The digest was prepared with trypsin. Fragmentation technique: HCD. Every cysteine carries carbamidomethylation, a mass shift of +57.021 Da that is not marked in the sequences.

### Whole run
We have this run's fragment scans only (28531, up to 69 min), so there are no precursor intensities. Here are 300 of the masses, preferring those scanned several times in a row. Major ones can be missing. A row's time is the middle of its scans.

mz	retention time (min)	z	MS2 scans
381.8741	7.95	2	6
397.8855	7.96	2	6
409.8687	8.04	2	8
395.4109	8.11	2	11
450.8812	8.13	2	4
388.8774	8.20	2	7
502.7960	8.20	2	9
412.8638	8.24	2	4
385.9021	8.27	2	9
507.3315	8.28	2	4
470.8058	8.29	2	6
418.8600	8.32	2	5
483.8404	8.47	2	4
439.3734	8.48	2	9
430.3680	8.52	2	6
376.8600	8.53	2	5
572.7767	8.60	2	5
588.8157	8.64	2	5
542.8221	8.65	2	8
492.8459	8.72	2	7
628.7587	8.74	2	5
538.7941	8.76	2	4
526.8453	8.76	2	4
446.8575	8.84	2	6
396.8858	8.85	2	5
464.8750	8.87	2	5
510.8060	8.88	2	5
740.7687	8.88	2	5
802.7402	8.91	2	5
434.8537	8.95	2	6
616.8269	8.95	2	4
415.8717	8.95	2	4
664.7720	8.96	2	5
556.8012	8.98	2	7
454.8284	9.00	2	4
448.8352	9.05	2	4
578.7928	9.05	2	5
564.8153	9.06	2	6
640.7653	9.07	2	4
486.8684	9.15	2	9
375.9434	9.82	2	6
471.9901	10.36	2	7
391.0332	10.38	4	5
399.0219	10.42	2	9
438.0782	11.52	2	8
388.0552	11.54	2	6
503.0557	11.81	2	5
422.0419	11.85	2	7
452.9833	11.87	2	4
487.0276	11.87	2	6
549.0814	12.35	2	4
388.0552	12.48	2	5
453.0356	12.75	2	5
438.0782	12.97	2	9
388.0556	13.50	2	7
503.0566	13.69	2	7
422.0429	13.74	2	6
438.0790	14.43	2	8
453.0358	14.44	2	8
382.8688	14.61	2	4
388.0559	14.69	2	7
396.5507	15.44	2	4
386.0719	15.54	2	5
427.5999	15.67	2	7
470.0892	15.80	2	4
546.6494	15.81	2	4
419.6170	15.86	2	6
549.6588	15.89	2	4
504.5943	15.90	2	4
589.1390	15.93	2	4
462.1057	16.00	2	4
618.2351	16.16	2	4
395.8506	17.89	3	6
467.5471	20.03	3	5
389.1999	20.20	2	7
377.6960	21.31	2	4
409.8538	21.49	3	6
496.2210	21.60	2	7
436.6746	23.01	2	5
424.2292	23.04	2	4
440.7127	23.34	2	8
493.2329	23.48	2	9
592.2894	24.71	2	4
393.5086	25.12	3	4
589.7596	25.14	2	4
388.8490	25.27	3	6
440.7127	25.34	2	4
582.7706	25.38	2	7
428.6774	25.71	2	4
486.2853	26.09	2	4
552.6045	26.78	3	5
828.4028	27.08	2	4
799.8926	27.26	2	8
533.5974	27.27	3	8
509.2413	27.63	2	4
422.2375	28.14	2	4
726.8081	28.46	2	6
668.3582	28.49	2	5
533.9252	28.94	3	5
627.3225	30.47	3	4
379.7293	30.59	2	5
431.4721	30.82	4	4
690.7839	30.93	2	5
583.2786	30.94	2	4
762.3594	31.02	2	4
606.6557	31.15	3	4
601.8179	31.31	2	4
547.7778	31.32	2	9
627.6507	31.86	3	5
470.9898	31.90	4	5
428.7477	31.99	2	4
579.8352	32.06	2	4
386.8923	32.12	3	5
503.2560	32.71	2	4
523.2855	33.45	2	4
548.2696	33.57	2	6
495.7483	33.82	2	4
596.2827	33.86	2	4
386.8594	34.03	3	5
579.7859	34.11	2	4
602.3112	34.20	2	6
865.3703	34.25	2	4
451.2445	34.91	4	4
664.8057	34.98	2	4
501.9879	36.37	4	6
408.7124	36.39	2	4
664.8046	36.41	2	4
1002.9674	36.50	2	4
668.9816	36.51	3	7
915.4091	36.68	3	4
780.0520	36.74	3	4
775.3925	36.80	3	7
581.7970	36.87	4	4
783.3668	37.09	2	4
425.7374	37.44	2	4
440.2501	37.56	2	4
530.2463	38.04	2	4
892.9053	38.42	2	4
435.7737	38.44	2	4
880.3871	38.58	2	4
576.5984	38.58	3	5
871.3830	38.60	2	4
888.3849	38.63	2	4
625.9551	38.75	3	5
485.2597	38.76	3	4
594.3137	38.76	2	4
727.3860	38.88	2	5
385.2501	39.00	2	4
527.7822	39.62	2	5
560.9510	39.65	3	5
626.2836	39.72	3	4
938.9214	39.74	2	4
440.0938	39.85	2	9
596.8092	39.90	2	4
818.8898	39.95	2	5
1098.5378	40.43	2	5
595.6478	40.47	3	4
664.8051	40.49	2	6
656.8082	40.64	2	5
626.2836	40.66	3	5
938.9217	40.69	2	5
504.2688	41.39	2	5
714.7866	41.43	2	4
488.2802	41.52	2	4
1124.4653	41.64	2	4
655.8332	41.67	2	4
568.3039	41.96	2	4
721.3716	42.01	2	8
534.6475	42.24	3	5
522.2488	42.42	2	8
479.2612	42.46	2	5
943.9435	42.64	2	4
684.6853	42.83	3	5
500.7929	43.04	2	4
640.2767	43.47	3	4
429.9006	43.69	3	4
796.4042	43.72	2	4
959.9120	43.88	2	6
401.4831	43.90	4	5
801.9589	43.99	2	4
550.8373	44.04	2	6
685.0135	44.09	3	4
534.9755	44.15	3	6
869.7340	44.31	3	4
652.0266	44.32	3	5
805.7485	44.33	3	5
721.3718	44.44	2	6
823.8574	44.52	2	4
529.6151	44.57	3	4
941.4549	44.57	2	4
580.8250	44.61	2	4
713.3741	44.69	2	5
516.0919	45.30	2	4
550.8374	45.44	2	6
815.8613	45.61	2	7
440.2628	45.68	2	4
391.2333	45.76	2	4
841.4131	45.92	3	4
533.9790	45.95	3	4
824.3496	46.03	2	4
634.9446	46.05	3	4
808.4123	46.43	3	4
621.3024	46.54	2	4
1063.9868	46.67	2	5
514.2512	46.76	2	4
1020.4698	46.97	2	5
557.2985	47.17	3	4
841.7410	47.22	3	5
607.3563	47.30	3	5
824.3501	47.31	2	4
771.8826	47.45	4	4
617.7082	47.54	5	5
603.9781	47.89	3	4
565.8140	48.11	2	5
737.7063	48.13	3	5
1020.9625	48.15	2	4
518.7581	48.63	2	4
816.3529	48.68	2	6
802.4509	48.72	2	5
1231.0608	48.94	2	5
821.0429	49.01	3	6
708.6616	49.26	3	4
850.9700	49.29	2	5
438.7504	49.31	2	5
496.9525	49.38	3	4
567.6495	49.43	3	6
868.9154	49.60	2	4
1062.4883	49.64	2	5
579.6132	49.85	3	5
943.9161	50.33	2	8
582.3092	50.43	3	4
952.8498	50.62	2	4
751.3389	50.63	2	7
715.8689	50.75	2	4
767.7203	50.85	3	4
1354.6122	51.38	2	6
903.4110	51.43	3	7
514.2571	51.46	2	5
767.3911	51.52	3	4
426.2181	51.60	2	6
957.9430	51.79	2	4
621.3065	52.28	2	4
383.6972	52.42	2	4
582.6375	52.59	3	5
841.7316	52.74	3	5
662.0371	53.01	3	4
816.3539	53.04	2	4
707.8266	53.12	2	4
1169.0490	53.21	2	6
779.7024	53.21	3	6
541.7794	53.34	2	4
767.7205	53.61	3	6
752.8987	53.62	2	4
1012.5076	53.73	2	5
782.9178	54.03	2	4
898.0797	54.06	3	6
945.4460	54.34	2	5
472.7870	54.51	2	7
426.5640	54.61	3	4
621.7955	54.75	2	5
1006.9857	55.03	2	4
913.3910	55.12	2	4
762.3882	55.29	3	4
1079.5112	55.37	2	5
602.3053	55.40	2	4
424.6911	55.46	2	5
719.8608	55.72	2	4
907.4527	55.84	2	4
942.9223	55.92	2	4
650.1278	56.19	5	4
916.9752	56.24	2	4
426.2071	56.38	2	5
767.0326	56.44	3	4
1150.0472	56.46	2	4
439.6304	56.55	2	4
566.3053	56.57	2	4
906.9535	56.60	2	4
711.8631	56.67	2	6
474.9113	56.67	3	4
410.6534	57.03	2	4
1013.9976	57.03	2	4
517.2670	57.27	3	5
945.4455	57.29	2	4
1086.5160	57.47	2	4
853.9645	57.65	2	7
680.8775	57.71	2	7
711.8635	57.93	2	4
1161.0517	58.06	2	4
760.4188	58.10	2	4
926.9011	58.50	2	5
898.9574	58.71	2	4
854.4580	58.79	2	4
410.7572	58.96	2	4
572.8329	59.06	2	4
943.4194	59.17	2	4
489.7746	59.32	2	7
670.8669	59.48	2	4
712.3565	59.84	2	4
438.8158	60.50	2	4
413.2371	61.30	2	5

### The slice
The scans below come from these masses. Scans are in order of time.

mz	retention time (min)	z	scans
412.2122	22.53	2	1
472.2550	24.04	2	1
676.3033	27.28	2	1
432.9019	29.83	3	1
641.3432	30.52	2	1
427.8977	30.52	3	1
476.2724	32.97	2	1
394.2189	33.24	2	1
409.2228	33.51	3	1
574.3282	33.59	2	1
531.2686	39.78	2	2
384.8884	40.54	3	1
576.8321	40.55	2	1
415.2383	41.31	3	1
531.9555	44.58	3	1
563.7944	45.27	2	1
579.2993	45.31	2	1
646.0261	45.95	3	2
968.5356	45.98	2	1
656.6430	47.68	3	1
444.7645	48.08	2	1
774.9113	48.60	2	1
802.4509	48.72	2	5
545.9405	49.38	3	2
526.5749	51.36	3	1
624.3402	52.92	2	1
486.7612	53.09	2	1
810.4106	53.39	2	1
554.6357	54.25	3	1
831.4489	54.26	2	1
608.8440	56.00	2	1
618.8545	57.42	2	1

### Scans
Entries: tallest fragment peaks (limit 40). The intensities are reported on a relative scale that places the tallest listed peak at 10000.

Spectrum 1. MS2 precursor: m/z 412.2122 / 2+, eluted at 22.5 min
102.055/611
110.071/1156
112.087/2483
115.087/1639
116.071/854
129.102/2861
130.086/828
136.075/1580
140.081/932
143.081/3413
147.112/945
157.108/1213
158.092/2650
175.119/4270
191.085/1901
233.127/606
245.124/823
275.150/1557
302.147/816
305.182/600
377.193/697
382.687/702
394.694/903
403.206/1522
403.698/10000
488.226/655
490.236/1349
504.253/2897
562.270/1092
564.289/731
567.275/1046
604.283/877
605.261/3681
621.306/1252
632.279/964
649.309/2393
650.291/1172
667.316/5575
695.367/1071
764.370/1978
Ions assigned: 175.12: y1 +R, 504.25: y5, 667.32: y6 +Y, 377.19: b3 +RYG, 562.27: b5 +QG, 649.31: b6 +S, 157.11: y1-H2O, 158.09: y1-NH3, 245.12: y2-NH3, 302.15: y3-NH3, 650.29: y6-NH3, 488.23: b4-NH3, 632.28: b6-NH3, 621.31: a6, 403.21: parent-H2O^2+, 403.70: parent-NH3^2+, 112.09: imm R-NH3, 136.08: imm Y
Match: RYGQGSR - 0.99

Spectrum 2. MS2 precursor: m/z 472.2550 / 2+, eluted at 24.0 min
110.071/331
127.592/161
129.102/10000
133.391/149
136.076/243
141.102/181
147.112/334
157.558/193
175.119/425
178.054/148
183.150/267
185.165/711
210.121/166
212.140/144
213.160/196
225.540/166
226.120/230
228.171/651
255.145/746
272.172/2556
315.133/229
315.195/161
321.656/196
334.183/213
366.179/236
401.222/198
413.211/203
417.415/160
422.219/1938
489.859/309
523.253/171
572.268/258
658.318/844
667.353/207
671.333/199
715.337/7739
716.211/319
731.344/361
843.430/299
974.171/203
Ions assigned: 175.12: y1 +R, 272.17: y2 +P, 658.32: y6, 715.34: y7 +G, 843.43: y8 +K, 422.22: y8^2+, 228.17: b2 +VK, 671.33: b7, 255.15: y2-NH3, 413.21: y8-H2O^2+
Match: VKGGAEEPR with an M+1 precursor - 0.99

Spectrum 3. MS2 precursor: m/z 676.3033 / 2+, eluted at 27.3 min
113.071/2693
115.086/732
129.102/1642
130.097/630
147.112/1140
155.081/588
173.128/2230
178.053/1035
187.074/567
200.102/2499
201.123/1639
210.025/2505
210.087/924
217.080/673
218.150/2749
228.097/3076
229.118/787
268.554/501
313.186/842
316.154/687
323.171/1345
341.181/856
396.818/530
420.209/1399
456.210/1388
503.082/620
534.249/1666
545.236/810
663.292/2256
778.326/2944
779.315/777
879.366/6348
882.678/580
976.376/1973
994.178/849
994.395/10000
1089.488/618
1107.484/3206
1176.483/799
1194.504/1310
Ions assigned: none
Match: none found

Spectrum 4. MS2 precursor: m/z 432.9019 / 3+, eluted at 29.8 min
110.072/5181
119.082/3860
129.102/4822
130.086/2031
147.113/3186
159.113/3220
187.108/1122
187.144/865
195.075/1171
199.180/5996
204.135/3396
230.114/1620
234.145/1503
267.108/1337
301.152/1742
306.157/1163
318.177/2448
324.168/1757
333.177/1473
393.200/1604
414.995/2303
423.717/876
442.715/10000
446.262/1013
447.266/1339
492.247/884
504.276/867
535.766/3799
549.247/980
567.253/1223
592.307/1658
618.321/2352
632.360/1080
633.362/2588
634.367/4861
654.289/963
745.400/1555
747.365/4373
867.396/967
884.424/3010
Ions assigned: 147.11: y1 +K, 204.14: y2 +G, 318.18: y3 +N, 504.28: y5 +SV, 618.32: y6 +N, 747.37: y7 +E, 884.42: y8 +H, 442.72: y8^2+, 492.25: y9^2+ +V, 535.77: y10^2+ +S, 592.31: y11^2+ +I, 129.10: y1-H2O, 130.09: y1-NH3, 187.11: y2-NH3, 301.15: y3-NH3, 867.40: y8-NH3, 199.18: a2, 267.11: int(HE), 306.16: int(SVH-H2O), 324.17: int(SVH), 110.07: imm H
Match: IISVHENSVNGK - 0.99

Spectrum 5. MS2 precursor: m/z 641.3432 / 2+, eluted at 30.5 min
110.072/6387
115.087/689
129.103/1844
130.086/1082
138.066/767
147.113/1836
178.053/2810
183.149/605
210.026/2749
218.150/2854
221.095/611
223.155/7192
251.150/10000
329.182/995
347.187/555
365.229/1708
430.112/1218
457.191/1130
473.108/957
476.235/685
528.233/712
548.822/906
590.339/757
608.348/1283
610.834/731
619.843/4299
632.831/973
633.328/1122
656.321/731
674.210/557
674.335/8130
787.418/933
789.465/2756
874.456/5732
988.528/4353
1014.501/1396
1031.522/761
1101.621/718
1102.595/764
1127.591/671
Ions assigned: 147.11: y1 +K, 218.15: y2 +A, 476.24: y4 +EE, 674.34: y6 +PT, 787.42: y7 +I, 874.46: y8 +S, 251.15: b2 +HL, 608.35: b5 +R(cit)SI, 129.10: y1-H2O, 130.09: y1-NH3, 329.18: y3-H2O, 656.32: y6-H2O, 1014.50: y9-NH3, 1127.59: y10-NH3, 590.34: b5-H2O, 223.16: a2, 632.83: parent-NH3^2+, 457.19: int(PTEE), 528.23: int(PTEEA), 110.07: imm H, 633.33: parent-NH3^2+ M+1
Match: HLR(cit)SIPTEEAK - 0.90

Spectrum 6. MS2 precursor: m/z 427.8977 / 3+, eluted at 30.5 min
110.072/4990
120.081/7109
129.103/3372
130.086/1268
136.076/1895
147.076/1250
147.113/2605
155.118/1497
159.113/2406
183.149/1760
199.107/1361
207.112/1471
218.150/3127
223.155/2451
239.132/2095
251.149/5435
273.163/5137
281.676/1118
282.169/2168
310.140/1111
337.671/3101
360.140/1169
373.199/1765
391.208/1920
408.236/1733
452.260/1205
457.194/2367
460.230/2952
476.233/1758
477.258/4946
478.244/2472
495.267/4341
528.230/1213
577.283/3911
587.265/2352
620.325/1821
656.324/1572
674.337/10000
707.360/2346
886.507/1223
Same neutral mass as scan 5, in a different charge state and at about the same time. The peaks in common include scan 5's b2, y1, y2, y4 and y6.
Ions assigned: 147.11: y1 +K, 218.15: y2 +A, 476.23: y4 +EE, 577.28: y5 +T, 674.34: y6 +P, 337.67: y6^2+, 251.15: b2 +HL, 408.24: b3 +R(cit), 495.27: b4 +S, 129.10: y1-H2O, 130.09: y1-NH3, 656.32: y6-H2O, 391.21: b3-NH3, 477.26: b4-H2O, 478.24: b4-NH3, 239.13: b4-H2O^2+, 223.16: a2, 199.11: int(PT), 360.14: int(TEE), 457.19: int(PTEE), 528.23: int(PTEEA), 110.07: imm H
Match: HLR(cit)SIPTEEAK - 0.90

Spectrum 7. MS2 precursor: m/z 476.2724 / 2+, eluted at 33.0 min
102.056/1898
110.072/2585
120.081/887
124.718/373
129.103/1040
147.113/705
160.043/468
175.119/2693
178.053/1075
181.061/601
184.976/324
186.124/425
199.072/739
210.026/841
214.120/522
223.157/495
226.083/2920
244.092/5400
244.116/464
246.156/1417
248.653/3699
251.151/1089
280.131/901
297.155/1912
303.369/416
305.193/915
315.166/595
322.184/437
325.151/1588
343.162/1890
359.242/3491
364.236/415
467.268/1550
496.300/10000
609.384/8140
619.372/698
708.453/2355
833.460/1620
Ions assigned: 175.12: y1 +R, 246.16: y2 +A, 359.24: y3 +L, 496.30: y4 +H, 248.65: y4^2+, 609.38: y5 +I, 305.19: y5^2+, 708.45: y6 +V, 244.09: b2 +EN, 343.16: b3 +V, 297.16: b5^2+ +IH, 226.08: b2-H2O, 325.15: b3-H2O, 102.06: a1, 315.17: a3, 467.27: parent-H2O^2+, 186.12: int(NV-CO), 214.12: int(NV), 223.16: int(IH-CO), 251.15: int(IH), 364.24: int(IHL), 110.07: imm H
Match: ENVIHLAR - 0.99

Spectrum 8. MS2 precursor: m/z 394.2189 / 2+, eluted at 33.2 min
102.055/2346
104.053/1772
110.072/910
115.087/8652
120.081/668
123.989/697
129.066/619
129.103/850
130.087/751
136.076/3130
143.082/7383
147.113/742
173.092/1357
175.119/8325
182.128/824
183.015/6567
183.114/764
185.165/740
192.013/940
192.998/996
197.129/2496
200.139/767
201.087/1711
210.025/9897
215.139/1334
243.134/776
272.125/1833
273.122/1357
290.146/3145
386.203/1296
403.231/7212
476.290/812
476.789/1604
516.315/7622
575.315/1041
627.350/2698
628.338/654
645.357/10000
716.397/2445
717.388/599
Ions assigned: 175.12: y1 +R, 290.15: y2 +D, 403.23: y3 +L, 516.32: y4 +I, 645.36: y5 +E, 716.40: y6 +A, 143.08: b2 +AA, 272.13: b3 +E, 273.12: y2-NH3, 386.20: y3-NH3, 627.35: y5-H2O, 115.09: a2, 173.09: int(AE-CO), 201.09: int(AE), 215.14: int(EI-CO), 243.13: int(EI), 102.06: imm E
Match: AAEILDR - 0.99

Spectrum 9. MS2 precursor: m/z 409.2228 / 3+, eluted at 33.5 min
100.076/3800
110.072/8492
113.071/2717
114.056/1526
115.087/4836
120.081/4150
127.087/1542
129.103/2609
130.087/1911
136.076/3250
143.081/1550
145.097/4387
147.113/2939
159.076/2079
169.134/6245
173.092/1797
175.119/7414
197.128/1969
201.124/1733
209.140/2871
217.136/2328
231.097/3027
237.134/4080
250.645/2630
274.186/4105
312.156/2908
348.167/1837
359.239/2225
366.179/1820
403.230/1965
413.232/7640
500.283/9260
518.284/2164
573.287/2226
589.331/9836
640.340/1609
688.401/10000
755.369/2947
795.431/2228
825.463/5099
Ions assigned: 175.12: y1 +R, 359.24: y3 +AL, 589.33: y5 +TE, 688.40: y6 +V, 825.46: y7 +H, 413.23: y7^2+, 173.09: b2 +AT, 518.28: y9-H2O^2+, 145.10: a2, 348.17: int(EVH-H2O), 366.18: int(EVH), 110.07: imm H
Match: ATEVHVTEALR - 0.99

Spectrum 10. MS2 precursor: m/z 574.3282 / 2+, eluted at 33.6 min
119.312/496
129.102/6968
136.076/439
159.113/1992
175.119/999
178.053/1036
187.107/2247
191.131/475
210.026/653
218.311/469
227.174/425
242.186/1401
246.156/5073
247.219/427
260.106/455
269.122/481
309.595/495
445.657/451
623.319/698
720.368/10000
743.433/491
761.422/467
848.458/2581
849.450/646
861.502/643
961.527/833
Ions assigned: 175.12: y1 +R, 246.16: y2 +A, 623.32: y5 +YVD, 720.37: y6 +P, 848.46: y7 +K, 187.11: b2 +SV, 159.11: a2, 242.19: int(IK), 136.08: imm Y
Match: SVIKPYVDAR - 0.95

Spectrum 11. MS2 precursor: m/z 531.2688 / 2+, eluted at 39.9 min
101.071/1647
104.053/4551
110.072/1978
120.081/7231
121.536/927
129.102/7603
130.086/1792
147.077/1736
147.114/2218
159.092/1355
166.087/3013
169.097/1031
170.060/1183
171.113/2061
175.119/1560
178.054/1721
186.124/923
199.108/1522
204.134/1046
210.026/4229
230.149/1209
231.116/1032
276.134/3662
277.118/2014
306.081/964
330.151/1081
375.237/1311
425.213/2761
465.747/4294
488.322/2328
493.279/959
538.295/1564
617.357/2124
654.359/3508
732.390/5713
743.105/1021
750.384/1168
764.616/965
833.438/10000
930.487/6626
Ions assigned: 175.12: y1 +R, 375.24: y3 +IS, 488.32: y4 +I, 617.36: y5 +E, 732.39: y6 +D, 833.44: y7 +T, 930.49: y8 +P, 465.75: y8^2+, 330.15: b3 +MPT, 104.05: imm M
Match: MPTDEIISR - 0.99

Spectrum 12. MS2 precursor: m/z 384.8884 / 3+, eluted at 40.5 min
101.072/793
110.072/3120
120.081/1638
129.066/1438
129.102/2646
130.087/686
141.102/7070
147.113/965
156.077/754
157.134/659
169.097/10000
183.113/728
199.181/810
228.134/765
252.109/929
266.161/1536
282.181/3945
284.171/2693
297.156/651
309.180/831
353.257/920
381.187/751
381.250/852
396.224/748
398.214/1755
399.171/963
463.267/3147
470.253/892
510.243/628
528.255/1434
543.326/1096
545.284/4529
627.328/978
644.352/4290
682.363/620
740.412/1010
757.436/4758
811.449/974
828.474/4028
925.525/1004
Ions assigned: 147.11: y1 +K, 284.17: y2 +H, 398.21: y3 +N, 545.28: y4 +F, 644.35: y5 +V, 757.44: y6 +L, 828.47: y7 +A, 925.53: y8 +P, 463.27: y8^2+, 309.18: y8^3+, 129.07: b2 +AG, 228.13: b3 +V, 396.22: b5 +PA, 129.10: y1-H2O, 130.09: y1-NH3, 266.16: y2-H2O, 381.19: y3-NH3, 528.26: y4-NH3, 627.33: y5-NH3, 740.41: y6-NH3, 811.45: y7-NH3, 101.07: a2, 141.10: int(PA-CO), 169.10: int(PA), 252.11: int(NH), 282.18: int(PAL), 381.25: int(VPAL), 110.07: imm H, 120.08: imm F
Match: AGVPALVFNHK - 0.99

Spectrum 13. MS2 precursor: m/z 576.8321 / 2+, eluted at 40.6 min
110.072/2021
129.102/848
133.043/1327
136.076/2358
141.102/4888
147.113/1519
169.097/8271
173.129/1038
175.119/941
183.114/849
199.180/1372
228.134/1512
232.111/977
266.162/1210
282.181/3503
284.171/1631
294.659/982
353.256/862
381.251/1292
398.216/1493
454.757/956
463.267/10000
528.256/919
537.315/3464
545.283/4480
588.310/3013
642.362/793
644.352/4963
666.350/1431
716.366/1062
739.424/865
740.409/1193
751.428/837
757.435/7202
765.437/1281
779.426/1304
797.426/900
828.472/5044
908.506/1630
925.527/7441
Same neutral mass as scan 12, at another charge and at about the same time. Shared peaks include scan 12's y2, y3, y4, y5, y6, y7, y8 and y8^2+.
Ions assigned: 147.11: y1 +K, 284.17: y2 +H, 398.22: y3 +N, 545.28: y4 +F, 644.35: y5 +V, 757.44: y6 +L, 828.47: y7 +A, 925.53: y8 +P, 463.27: y8^2+, 228.13: b3 +AGV, 129.10: y1-H2O, 266.16: y2-H2O, 528.26: y4-NH3, 740.41: y6-NH3, 908.51: y8-NH3, 454.76: y8-NH3^2+, 141.10: int(PA-CO), 169.10: int(PA), 282.18: int(PAL), 381.25: int(VPAL), 642.36: int(PALVFN), 110.07: imm H
Match: AGVPALVFNHK - 0.99

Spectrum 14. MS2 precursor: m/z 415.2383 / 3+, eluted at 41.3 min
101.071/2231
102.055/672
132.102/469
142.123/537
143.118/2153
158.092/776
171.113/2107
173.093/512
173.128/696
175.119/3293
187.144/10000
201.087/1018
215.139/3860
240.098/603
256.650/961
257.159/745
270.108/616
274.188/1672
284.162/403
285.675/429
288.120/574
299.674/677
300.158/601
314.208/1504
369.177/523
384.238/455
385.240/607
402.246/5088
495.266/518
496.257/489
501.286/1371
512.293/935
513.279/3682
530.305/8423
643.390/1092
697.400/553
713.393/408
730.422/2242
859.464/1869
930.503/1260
Ions assigned: 175.12: y1 +R, 274.19: y2 +V, 402.25: y3 +Q, 530.31: y4 +Q, 643.39: y5 +L, 730.42: y6 +S, 859.46: y7 +E, 930.50: y8 +A, 215.14: b2 +TI, 314.21: b3 +V, 385.24: b4 +A, 158.09: y1-NH3, 257.16: y2-NH3, 384.24: y3-H2O, 512.29: y4-H2O, 513.28: y4-NH3, 713.39: y6-NH3, 187.14: a2, 143.12: int(VA-CO), 171.11: int(VA), 173.09: int(AE-CO), 201.09: int(AE), 270.11: int(AES-H2O), 288.12: int(AES), 300.16: int(VAE), 101.07: imm Q, 102.06: imm E
Match: TIVAESLQQVR - 0.99

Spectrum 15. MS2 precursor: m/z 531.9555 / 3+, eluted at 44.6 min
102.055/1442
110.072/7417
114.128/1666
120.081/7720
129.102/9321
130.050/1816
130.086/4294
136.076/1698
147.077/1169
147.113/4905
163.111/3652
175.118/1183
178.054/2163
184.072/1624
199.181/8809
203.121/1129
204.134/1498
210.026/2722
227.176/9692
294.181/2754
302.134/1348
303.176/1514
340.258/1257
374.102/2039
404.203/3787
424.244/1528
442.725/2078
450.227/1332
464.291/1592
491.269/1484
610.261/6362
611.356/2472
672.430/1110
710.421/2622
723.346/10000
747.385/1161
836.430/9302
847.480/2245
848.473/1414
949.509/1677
Ions assigned: 147.11: y1 +K, 294.18: y2 +F, 204.13: y3^2+ +L, 464.29: y4 +G, 611.36: y5 +F, 710.42: y6 +V, 847.48: y7 +H, 424.24: y7^2+, 747.39: b6, 442.73: b7^2+ +H, 129.10: y1-H2O, 130.09: y1-NH3, 110.07: imm H, 120.08: imm F, 136.08: imm Y
Match: NNKNYIHVFGLFK - 0.99
Likely interfering peptide: LLILCTSSR (2+), giving 175.12: y1, 227.18: b2, 340.26: b3, 450.23: y4, 610.26: y5, 723.35: y6, 836.43: y7, 949.51: y8

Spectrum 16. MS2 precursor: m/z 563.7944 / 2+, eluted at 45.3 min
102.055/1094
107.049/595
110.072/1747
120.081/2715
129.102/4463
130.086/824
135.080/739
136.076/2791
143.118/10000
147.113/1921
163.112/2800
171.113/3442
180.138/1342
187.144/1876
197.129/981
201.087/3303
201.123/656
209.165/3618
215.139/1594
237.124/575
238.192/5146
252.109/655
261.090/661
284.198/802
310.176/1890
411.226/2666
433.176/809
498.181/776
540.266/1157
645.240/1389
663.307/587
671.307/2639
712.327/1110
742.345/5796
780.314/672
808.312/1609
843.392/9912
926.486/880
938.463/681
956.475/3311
Ions assigned: 147.11: y1 +K, 310.18: y2 +Y, 411.23: y3 +T, 540.27: y4 +E, 671.31: y5 +M, 742.35: y6 +A, 843.39: y7 +T, 956.48: y8 +I, 171.11: b2 +GI, 284.20: b3 +I, 129.10: y1-H2O, 130.09: y1-NH3, 938.46: y8-H2O, 143.12: a2, 187.14: int(IT-CO), 197.13: int(IT-H2O), 215.14: int(IT), 261.09: int(ME), 433.18: int(TAME), 102.06: imm E, 136.08: imm Y
Match: GIITAMETYK - 0.99

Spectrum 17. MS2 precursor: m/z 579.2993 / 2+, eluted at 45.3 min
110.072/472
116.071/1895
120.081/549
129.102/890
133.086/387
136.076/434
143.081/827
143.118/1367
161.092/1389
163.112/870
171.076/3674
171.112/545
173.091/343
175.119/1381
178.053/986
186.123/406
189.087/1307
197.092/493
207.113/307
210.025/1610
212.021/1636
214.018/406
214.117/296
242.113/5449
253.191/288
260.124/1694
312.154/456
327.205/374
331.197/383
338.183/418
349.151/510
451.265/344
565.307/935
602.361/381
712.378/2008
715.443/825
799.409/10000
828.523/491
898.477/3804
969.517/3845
Ions assigned: 175.12: y1 +R, 338.18: y2 +Y, 451.27: y3 +L, 565.31: y4 +N, 712.38: y5 +F, 799.41: y6 +S, 898.48: y7 +V, 969.52: y8 +A, 189.09: b2 +ST, 260.12: b3 +A, 171.08: b2-H2O, 242.11: b3-H2O, 161.09: a2, 143.12: int(AV-CO), 171.11: int(AV), 173.09: int(TA), 349.15: int(SFN), 120.08: imm F, 136.08: imm Y
Match: STAVSFNLYR - 0.99

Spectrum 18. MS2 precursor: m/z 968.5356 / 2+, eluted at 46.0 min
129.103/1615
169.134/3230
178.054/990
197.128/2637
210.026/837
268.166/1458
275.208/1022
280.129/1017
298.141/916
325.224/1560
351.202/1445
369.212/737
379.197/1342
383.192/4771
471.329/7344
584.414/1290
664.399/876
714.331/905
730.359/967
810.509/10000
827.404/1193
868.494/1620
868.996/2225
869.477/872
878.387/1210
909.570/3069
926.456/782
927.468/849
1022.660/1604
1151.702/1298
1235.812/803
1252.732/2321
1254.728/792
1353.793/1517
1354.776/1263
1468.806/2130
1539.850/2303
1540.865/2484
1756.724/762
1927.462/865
Ions assigned: 275.21: y2 +KK, 471.33: y4 +PV, 584.41: y5 +I, 810.51: y7 +PE, 909.57: y8 +V, 1022.66: y9 +I, 1151.70: y10 +E, 1252.73: y11 +T, 1353.79: y12 +T, 1468.81: y13 +D, 1539.85: y14 +A, 868.49: y16^2+ +PV, 298.14: b3 +EAP, 129.10: y1-H2O, 280.13: b3-H2O, 379.20: b4-H2O, 169.13: int(PV-CO), 197.13: int(PV), 268.17: int(APV), 325.22: int(PVK), 383.19: int(PVAD), 664.40: int(PEIPVK), 869.00: y16^2+ M+1, 1540.87: y14 M+1
Match: EAPVADTTEIVPEIPVKK - 0.99

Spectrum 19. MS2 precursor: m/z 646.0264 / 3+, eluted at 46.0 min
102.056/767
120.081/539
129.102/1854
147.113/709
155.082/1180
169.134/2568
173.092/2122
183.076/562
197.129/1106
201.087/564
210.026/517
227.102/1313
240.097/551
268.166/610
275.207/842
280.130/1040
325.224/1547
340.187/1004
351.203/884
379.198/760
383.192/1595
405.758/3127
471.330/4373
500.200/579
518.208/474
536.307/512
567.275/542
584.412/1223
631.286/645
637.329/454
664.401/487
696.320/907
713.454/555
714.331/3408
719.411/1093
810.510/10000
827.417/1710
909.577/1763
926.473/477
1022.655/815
Same neutral mass as scan 18, in a different charge state and at about the same time. Shared peaks include that scan's y2, y4, y5, y7, y8 and y9.
Ions assigned: 147.11: y1 +K, 275.21: y2 +K, 471.33: y4 +PV, 584.41: y5 +I, 713.45: y6 +E, 810.51: y7 +P, 405.76: y7^2+, 909.58: y8 +V, 1022.66: y9 +I, 201.09: b2 +EA, 129.10: y1-H2O, 183.08: b2-H2O, 280.13: b3-H2O, 379.20: b4-H2O, 102.06: a1, 173.09: a2, 169.13: int(PV-CO), 197.13: int(PV), 227.10: int(PE), 268.17: int(APV), 325.22: int(PVK), 340.19: int(PEI), 383.19: int(PVAD), 536.31: int(PEIPV), 664.40: int(PEIPVK)
Match: EAPVADTTEIVPEIPVKK - 0.99

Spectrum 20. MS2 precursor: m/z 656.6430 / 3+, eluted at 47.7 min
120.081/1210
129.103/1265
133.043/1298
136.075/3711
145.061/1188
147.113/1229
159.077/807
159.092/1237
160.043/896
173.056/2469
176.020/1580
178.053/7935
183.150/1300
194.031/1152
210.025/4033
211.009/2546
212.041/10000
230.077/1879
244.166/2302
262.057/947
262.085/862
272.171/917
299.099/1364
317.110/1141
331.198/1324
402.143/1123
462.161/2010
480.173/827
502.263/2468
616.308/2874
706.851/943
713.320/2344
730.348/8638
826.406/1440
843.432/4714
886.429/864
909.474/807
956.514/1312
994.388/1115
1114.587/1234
Ions assigned: 147.11: y1 +K, 244.17: y2 +P, 331.20: y3 +S, 502.26: y5 +GN, 616.31: y6 +N, 730.35: y7 +N, 843.43: y8 +L, 956.51: y9 +L, 1114.59: y11 +GT, 826.41: y15^2+, 173.06: b2 +DG, 230.08: b3 +G, 317.11: b4 +S, 480.17: b5 +Y, 129.10: y1-H2O, 713.32: y7-NH3, 299.10: b4-H2O, 462.16: b5-H2O, 994.39: b10-H2O, 145.06: a2, 159.08: int(TG), 262.09: int(CT), 133.04: imm C(cam), 136.08: imm Y
Match: DGGSYICTGTLLNNGNSPK - 0.99

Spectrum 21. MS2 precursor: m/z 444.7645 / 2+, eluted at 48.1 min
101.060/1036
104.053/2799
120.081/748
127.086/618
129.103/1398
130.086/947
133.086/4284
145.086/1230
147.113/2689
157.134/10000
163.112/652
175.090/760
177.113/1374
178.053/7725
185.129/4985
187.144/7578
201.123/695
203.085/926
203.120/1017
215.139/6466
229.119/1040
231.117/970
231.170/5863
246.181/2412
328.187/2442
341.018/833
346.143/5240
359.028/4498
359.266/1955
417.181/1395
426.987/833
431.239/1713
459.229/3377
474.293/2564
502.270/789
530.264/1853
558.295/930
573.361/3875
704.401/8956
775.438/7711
Ions assigned: 147.11: y1 +K, 246.18: y2 +V, 359.27: y3 +L, 474.29: y4 +D, 573.36: y5 +V, 704.40: y6 +M, 775.44: y7 +A, 185.13: b2 +LA, 530.26: b5 +MVD, 129.10: y1-H2O, 130.09: y1-NH3, 157.13: a2, 502.27: a5, 175.09: int(AM-CO), 201.12: int(DL-CO), 203.09: int(AM), 203.12: int(MV-CO), 229.12: int(DL), 231.12: int(MV), 328.19: int(VDL), 346.14: int(MVD), 417.18: int(AMVD), 459.23: int(MVDL), 104.05: imm M
Match: LAMVDLVK - 0.99

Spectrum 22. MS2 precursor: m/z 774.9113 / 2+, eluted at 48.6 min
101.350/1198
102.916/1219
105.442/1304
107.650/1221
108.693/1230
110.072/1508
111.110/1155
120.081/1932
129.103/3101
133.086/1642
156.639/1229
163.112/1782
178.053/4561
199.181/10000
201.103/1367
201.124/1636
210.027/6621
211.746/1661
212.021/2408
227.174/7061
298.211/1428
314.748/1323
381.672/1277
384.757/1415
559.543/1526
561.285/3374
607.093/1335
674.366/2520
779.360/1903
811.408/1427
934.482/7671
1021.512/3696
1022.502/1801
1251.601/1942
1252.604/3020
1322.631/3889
Ions assigned: 561.29: y5, 674.37: y6 +I, 934.48: y8 +PY, 1021.51: y9 +S, 1251.60: y11 +TE, 1322.63: y12 +A, 227.17: b2 +LL, 298.21: b3 +A, 129.10: y1-H2O, 199.18: a2
Match: LLATESPYIGDIEK - 0.90

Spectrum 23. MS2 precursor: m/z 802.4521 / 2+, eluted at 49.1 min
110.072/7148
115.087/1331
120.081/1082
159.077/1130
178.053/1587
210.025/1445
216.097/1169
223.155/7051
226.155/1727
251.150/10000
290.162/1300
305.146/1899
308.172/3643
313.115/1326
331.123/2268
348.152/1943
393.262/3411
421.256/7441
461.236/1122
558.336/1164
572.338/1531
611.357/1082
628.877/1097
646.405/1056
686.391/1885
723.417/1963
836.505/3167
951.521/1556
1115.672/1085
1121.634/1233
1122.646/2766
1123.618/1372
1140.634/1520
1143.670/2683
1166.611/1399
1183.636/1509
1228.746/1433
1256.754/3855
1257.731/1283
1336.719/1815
Ions assigned: none
Match: no reliable match

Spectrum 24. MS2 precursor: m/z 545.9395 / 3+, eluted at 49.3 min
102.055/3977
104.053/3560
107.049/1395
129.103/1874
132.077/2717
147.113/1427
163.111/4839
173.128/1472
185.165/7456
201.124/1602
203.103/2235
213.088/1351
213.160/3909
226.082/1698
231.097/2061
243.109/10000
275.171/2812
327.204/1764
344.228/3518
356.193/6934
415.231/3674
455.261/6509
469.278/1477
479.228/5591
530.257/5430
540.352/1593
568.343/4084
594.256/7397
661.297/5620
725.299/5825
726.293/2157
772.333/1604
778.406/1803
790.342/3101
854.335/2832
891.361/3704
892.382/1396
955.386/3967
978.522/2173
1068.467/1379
Ions assigned: 147.11: y1 +K, 275.17: y3 +GA, 479.23: y5 +GM(ox), 594.26: y6 +D, 725.30: y7 +M, 854.34: y8 +E, 955.39: y9 +T, 1068.47: y10 +L, 213.16: b2 +VI, 327.20: b3 +N, 455.26: b4 +Q, 568.34: b5 +I, 129.10: y1-H2O, 201.12: y2-NH3, 415.23: y5-CH4SO, 530.26: y6-CH4SO, 661.30: y7-CH4SO, 790.34: y8-CH4SO, 185.17: a2, 540.35: a5, 203.10: int(TE-CO), 213.09: int(TE-H2O), 231.10: int(TE), 243.11: int(NQ), 356.19: int(INQ), 469.28: int(INQI), 102.06: imm E, 104.05: imm M
Match: VINQILTEMDGM(ox)GAK - 0.99

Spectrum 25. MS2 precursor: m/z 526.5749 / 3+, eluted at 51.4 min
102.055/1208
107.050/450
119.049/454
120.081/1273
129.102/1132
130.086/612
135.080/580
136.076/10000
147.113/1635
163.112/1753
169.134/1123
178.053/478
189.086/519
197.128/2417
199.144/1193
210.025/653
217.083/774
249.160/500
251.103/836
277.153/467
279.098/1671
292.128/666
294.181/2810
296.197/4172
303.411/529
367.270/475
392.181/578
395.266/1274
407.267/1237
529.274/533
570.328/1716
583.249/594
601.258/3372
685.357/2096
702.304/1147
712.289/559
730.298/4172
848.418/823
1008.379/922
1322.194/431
Ions assigned: 147.11: y1 +K, 294.18: y2 +F, 407.27: y3 +L, 570.33: y4 +Y, 685.36: y5 +D, 848.42: y6 +Y, 601.26: b5, 730.30: b6 +E, 129.10: y1-H2O, 130.09: y1-NH3, 277.15: y2-NH3, 583.25: b5-H2O, 292.13: b5-H2O^2+, 712.29: b6-H2O, 702.30: a6, 251.10: int(YD-CO), 279.10: int(YD), 392.18: int(DYL), 102.06: imm E, 120.08: imm F, 136.08: imm Y
Match: (ac)-GTREDEYDYLFK - 0.99

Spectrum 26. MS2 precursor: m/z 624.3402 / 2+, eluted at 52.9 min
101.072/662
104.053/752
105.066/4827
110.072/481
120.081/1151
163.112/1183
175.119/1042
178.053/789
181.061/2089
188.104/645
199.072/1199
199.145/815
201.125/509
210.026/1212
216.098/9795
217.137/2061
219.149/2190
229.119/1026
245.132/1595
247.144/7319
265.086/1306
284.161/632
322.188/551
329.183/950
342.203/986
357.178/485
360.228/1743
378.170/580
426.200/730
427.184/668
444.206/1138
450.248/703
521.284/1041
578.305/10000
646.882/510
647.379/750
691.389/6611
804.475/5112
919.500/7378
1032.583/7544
Ions assigned: 175.12: y1 +R, 322.19: y2 +F, 450.25: y3 +Q, 521.28: y4 +A, 578.31: y5 +G, 691.39: y6 +L, 804.48: y7 +L, 919.50: y8 +D, 1032.58: y9 +L, 216.10: b2 +SQ, 329.18: b3 +L, 444.21: b4 +D, 199.07: b2-NH3, 426.20: b4-H2O, 427.18: b4-NH3, 188.10: a2, 201.13: int(LD-CO), 229.12: int(LD), 342.20: int(LDL), 357.18: int(QLD), 101.07: imm Q, 120.08: imm F
Match: SQLDLLGAQFR - 0.99

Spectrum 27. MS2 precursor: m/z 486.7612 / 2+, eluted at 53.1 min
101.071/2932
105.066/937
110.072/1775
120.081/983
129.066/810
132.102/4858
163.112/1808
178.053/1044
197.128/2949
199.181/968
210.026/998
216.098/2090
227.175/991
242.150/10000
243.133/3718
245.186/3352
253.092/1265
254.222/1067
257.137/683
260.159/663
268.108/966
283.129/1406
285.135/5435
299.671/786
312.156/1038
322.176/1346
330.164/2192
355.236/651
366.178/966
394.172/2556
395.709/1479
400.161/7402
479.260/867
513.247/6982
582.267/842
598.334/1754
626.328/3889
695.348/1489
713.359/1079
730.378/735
Ions assigned: 132.10: y1 +L, 260.16: y2 +Q, 285.14: b2 +FH, 400.16: b3 +D, 513.25: b4 +L, 626.33: b5 +L, 713.36: b6 +S, 242.15: y2-H2O, 243.13: y2-NH3, 330.16: y3-NH3, 695.35: b6-H2O, 257.14: a2, 598.33: a5, 199.18: int(LL-CO), 216.10: int(SQ), 227.18: int(LL), 253.09: int(HD), 366.18: int(HDL), 479.26: int(HDLL), 101.07: imm Q, 110.07: imm H, 120.08: imm F
Match: FHDLLSQL - 0.99

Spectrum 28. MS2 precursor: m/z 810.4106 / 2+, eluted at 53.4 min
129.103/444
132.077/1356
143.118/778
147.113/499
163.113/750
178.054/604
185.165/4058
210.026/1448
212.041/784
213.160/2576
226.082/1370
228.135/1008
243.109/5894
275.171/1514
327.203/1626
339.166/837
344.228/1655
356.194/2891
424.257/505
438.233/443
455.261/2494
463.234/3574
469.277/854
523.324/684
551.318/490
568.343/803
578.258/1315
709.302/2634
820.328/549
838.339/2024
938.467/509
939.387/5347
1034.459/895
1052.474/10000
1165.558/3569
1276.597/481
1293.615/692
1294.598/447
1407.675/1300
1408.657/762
Relative to scan 24, this peptide measures about 15.99 Da lighter. The peaks in common include scan 24's b2, b3, b4, b5, y1 and y3. Moved by the same mass: scan 24's y5 to 463.23, y6 to 578.26, y7 to 709.30, y8 to 838.34, y9 to 939.39.
Ions assigned: 147.11: y1 +K, 275.17: y3 +GA, 463.23: y5 +GM, 578.26: y6 +D, 709.30: y7 +M, 838.34: y8 +E, 939.39: y9 +T, 1052.47: y10 +L, 1165.56: y11 +I, 1293.62: y12 +Q, 1407.68: y13 +N, 213.16: b2 +VI, 327.20: b3 +N, 455.26: b4 +Q, 568.34: b5 +I, 129.10: y1-H2O, 820.33: y8-H2O, 1034.46: y10-H2O, 1276.60: y12-NH3, 438.23: b4-NH3, 551.32: b5-NH3, 185.17: a2, 228.14: int(IN), 243.11: int(NQ), 356.19: int(INQ), 469.28: int(INQI)
Match: VINQILTEMDGMGAK - 0.99

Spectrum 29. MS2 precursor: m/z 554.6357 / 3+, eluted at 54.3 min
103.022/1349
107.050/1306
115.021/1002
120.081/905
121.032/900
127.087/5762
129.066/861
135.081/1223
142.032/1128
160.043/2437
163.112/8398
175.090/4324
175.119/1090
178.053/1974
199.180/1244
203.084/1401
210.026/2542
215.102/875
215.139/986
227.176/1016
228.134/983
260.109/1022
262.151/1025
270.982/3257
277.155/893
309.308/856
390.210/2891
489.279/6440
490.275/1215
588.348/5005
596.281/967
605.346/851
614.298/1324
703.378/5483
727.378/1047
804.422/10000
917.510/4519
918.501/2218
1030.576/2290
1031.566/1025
Ions assigned: 175.12: y1 +R, 262.15: y2 +S, 390.21: y3 +Q, 489.28: y4 +V, 588.35: y5 +V, 703.38: y6 +D, 804.42: y7 +T, 917.51: y8 +I, 203.08: b2 +AM, 260.11: b3 +G, 614.30: b7-H2O, 727.38: b8-H2O, 175.09: a2, 129.07: int(GA), 199.18: int(IL-CO), 215.10: int(DV), 215.14: int(TI), 227.18: int(IL), 228.13: int(VQ)
Match: AMGASTILITDVVQSR - 0.99

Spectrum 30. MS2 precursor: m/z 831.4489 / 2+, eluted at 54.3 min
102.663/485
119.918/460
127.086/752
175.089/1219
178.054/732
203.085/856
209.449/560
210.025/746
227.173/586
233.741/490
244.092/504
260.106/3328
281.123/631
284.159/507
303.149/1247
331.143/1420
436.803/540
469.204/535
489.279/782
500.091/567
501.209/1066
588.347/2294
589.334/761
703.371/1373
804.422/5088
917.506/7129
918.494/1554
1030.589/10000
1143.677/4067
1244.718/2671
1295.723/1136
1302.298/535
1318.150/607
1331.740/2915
Same neutral mass as scan 29, at another charge and at about the same time. Shared peaks include scan 29's b2, b3, y4, y5, y6, y7 and y8.
Ions assigned: 489.28: y4, 588.35: y5 +V, 703.37: y6 +D, 804.42: y7 +T, 917.51: y8 +I, 1030.59: y9 +L, 1143.68: y10 +I, 1244.72: y11 +T, 203.09: b2 +AM, 260.11: b3 +G, 331.14: b4 +A, 501.21: b6-H2O, 175.09: a2, 303.15: a4
Match: AMGASTILITDVVQSR - 0.99

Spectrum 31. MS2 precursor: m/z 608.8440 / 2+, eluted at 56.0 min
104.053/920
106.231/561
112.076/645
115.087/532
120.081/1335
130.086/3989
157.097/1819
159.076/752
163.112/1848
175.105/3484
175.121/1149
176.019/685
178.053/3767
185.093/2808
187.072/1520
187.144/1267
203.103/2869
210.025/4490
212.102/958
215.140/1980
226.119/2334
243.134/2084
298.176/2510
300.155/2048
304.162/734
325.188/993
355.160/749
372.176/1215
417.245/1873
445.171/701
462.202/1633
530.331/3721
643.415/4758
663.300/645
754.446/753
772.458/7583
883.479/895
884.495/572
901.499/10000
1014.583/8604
Ions assigned: 175.12: y1 +R, 304.16: y2 +E, 417.25: y3 +I, 530.33: y4 +L, 643.42: y5 +L, 772.46: y6 +E, 901.50: y7 +E, 1014.58: y8 +L, 203.10: b2 +TT, 754.45: y6-H2O, 185.09: b2-H2O, 298.18: b3-H2O, 175.11: a2, 187.14: int(TL-CO), 215.14: int(TL), 243.13: int(LE), 372.18: int(LEE)
Match: TTLEELLIER - 0.99

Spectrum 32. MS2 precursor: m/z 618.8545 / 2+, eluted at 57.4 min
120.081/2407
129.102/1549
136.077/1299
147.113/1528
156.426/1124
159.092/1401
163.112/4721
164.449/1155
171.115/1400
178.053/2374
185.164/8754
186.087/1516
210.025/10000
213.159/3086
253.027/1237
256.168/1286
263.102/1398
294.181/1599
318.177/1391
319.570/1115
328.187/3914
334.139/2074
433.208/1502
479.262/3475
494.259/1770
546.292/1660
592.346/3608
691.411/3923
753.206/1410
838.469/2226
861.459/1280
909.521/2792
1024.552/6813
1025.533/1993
Ions assigned: 147.11: y1 +K, 294.18: y2 +F, 479.26: y4 +GQ, 592.35: y5 +L, 691.41: y6 +V, 909.52: y8 +AF, 1024.55: y9 +D, 213.16: b2 +VL, 328.19: b3 +D, 546.29: b5 +AF, 129.10: y1-H2O, 185.16: a2, 171.12: int(LG), 186.09: int(GQ), 334.14: int(DAF), 433.21: int(DAFV), 120.08: imm F
Match: VLDAFVLGQFK - 0.99

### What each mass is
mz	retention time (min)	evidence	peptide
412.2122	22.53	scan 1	RYGQGSR
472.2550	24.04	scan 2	VKGGAEEPR with an M+1 precursor
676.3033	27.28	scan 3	unknown
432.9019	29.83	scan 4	IISVHENSVNGK
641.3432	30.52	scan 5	HLR(cit)SIPTEEAK
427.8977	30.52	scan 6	HLR(cit)SIPTEEAK
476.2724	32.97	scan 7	ENVIHLAR
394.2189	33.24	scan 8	AAEILDR
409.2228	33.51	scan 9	ATEVHVTEALR
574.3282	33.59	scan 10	SVIKPYVDAR
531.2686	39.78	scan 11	MPTDEIISR
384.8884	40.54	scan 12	AGVPALVFNHK
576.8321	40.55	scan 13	AGVPALVFNHK
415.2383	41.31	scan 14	TIVAESLQQVR
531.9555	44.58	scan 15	NNKNYIHVFGLFK
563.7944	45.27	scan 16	GIITAMETYK
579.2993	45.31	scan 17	STAVSFNLYR
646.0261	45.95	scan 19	EAPVADTTEIVPEIPVKK
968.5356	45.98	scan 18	EAPVADTTEIVPEIPVKK
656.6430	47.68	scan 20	DGGSYICTGTLLNNGNSPK
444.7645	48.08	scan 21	LAMVDLVK
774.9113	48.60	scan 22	LLATESPYIGDIEK
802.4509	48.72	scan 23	unknown
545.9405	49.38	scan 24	VINQILTEMDGM(ox)GAK
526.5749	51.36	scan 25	(ac)-GTREDEYDYLFK
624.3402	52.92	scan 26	SQLDLLGAQFR
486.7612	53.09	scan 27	FHDLLSQL
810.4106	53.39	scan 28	VINQILTEMDGMGAK
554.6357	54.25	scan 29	AMGASTILITDVVQSR
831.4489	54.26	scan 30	AMGASTILITDVVQSR
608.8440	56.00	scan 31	TTLEELLIER
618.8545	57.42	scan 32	VLDAFVLGQFK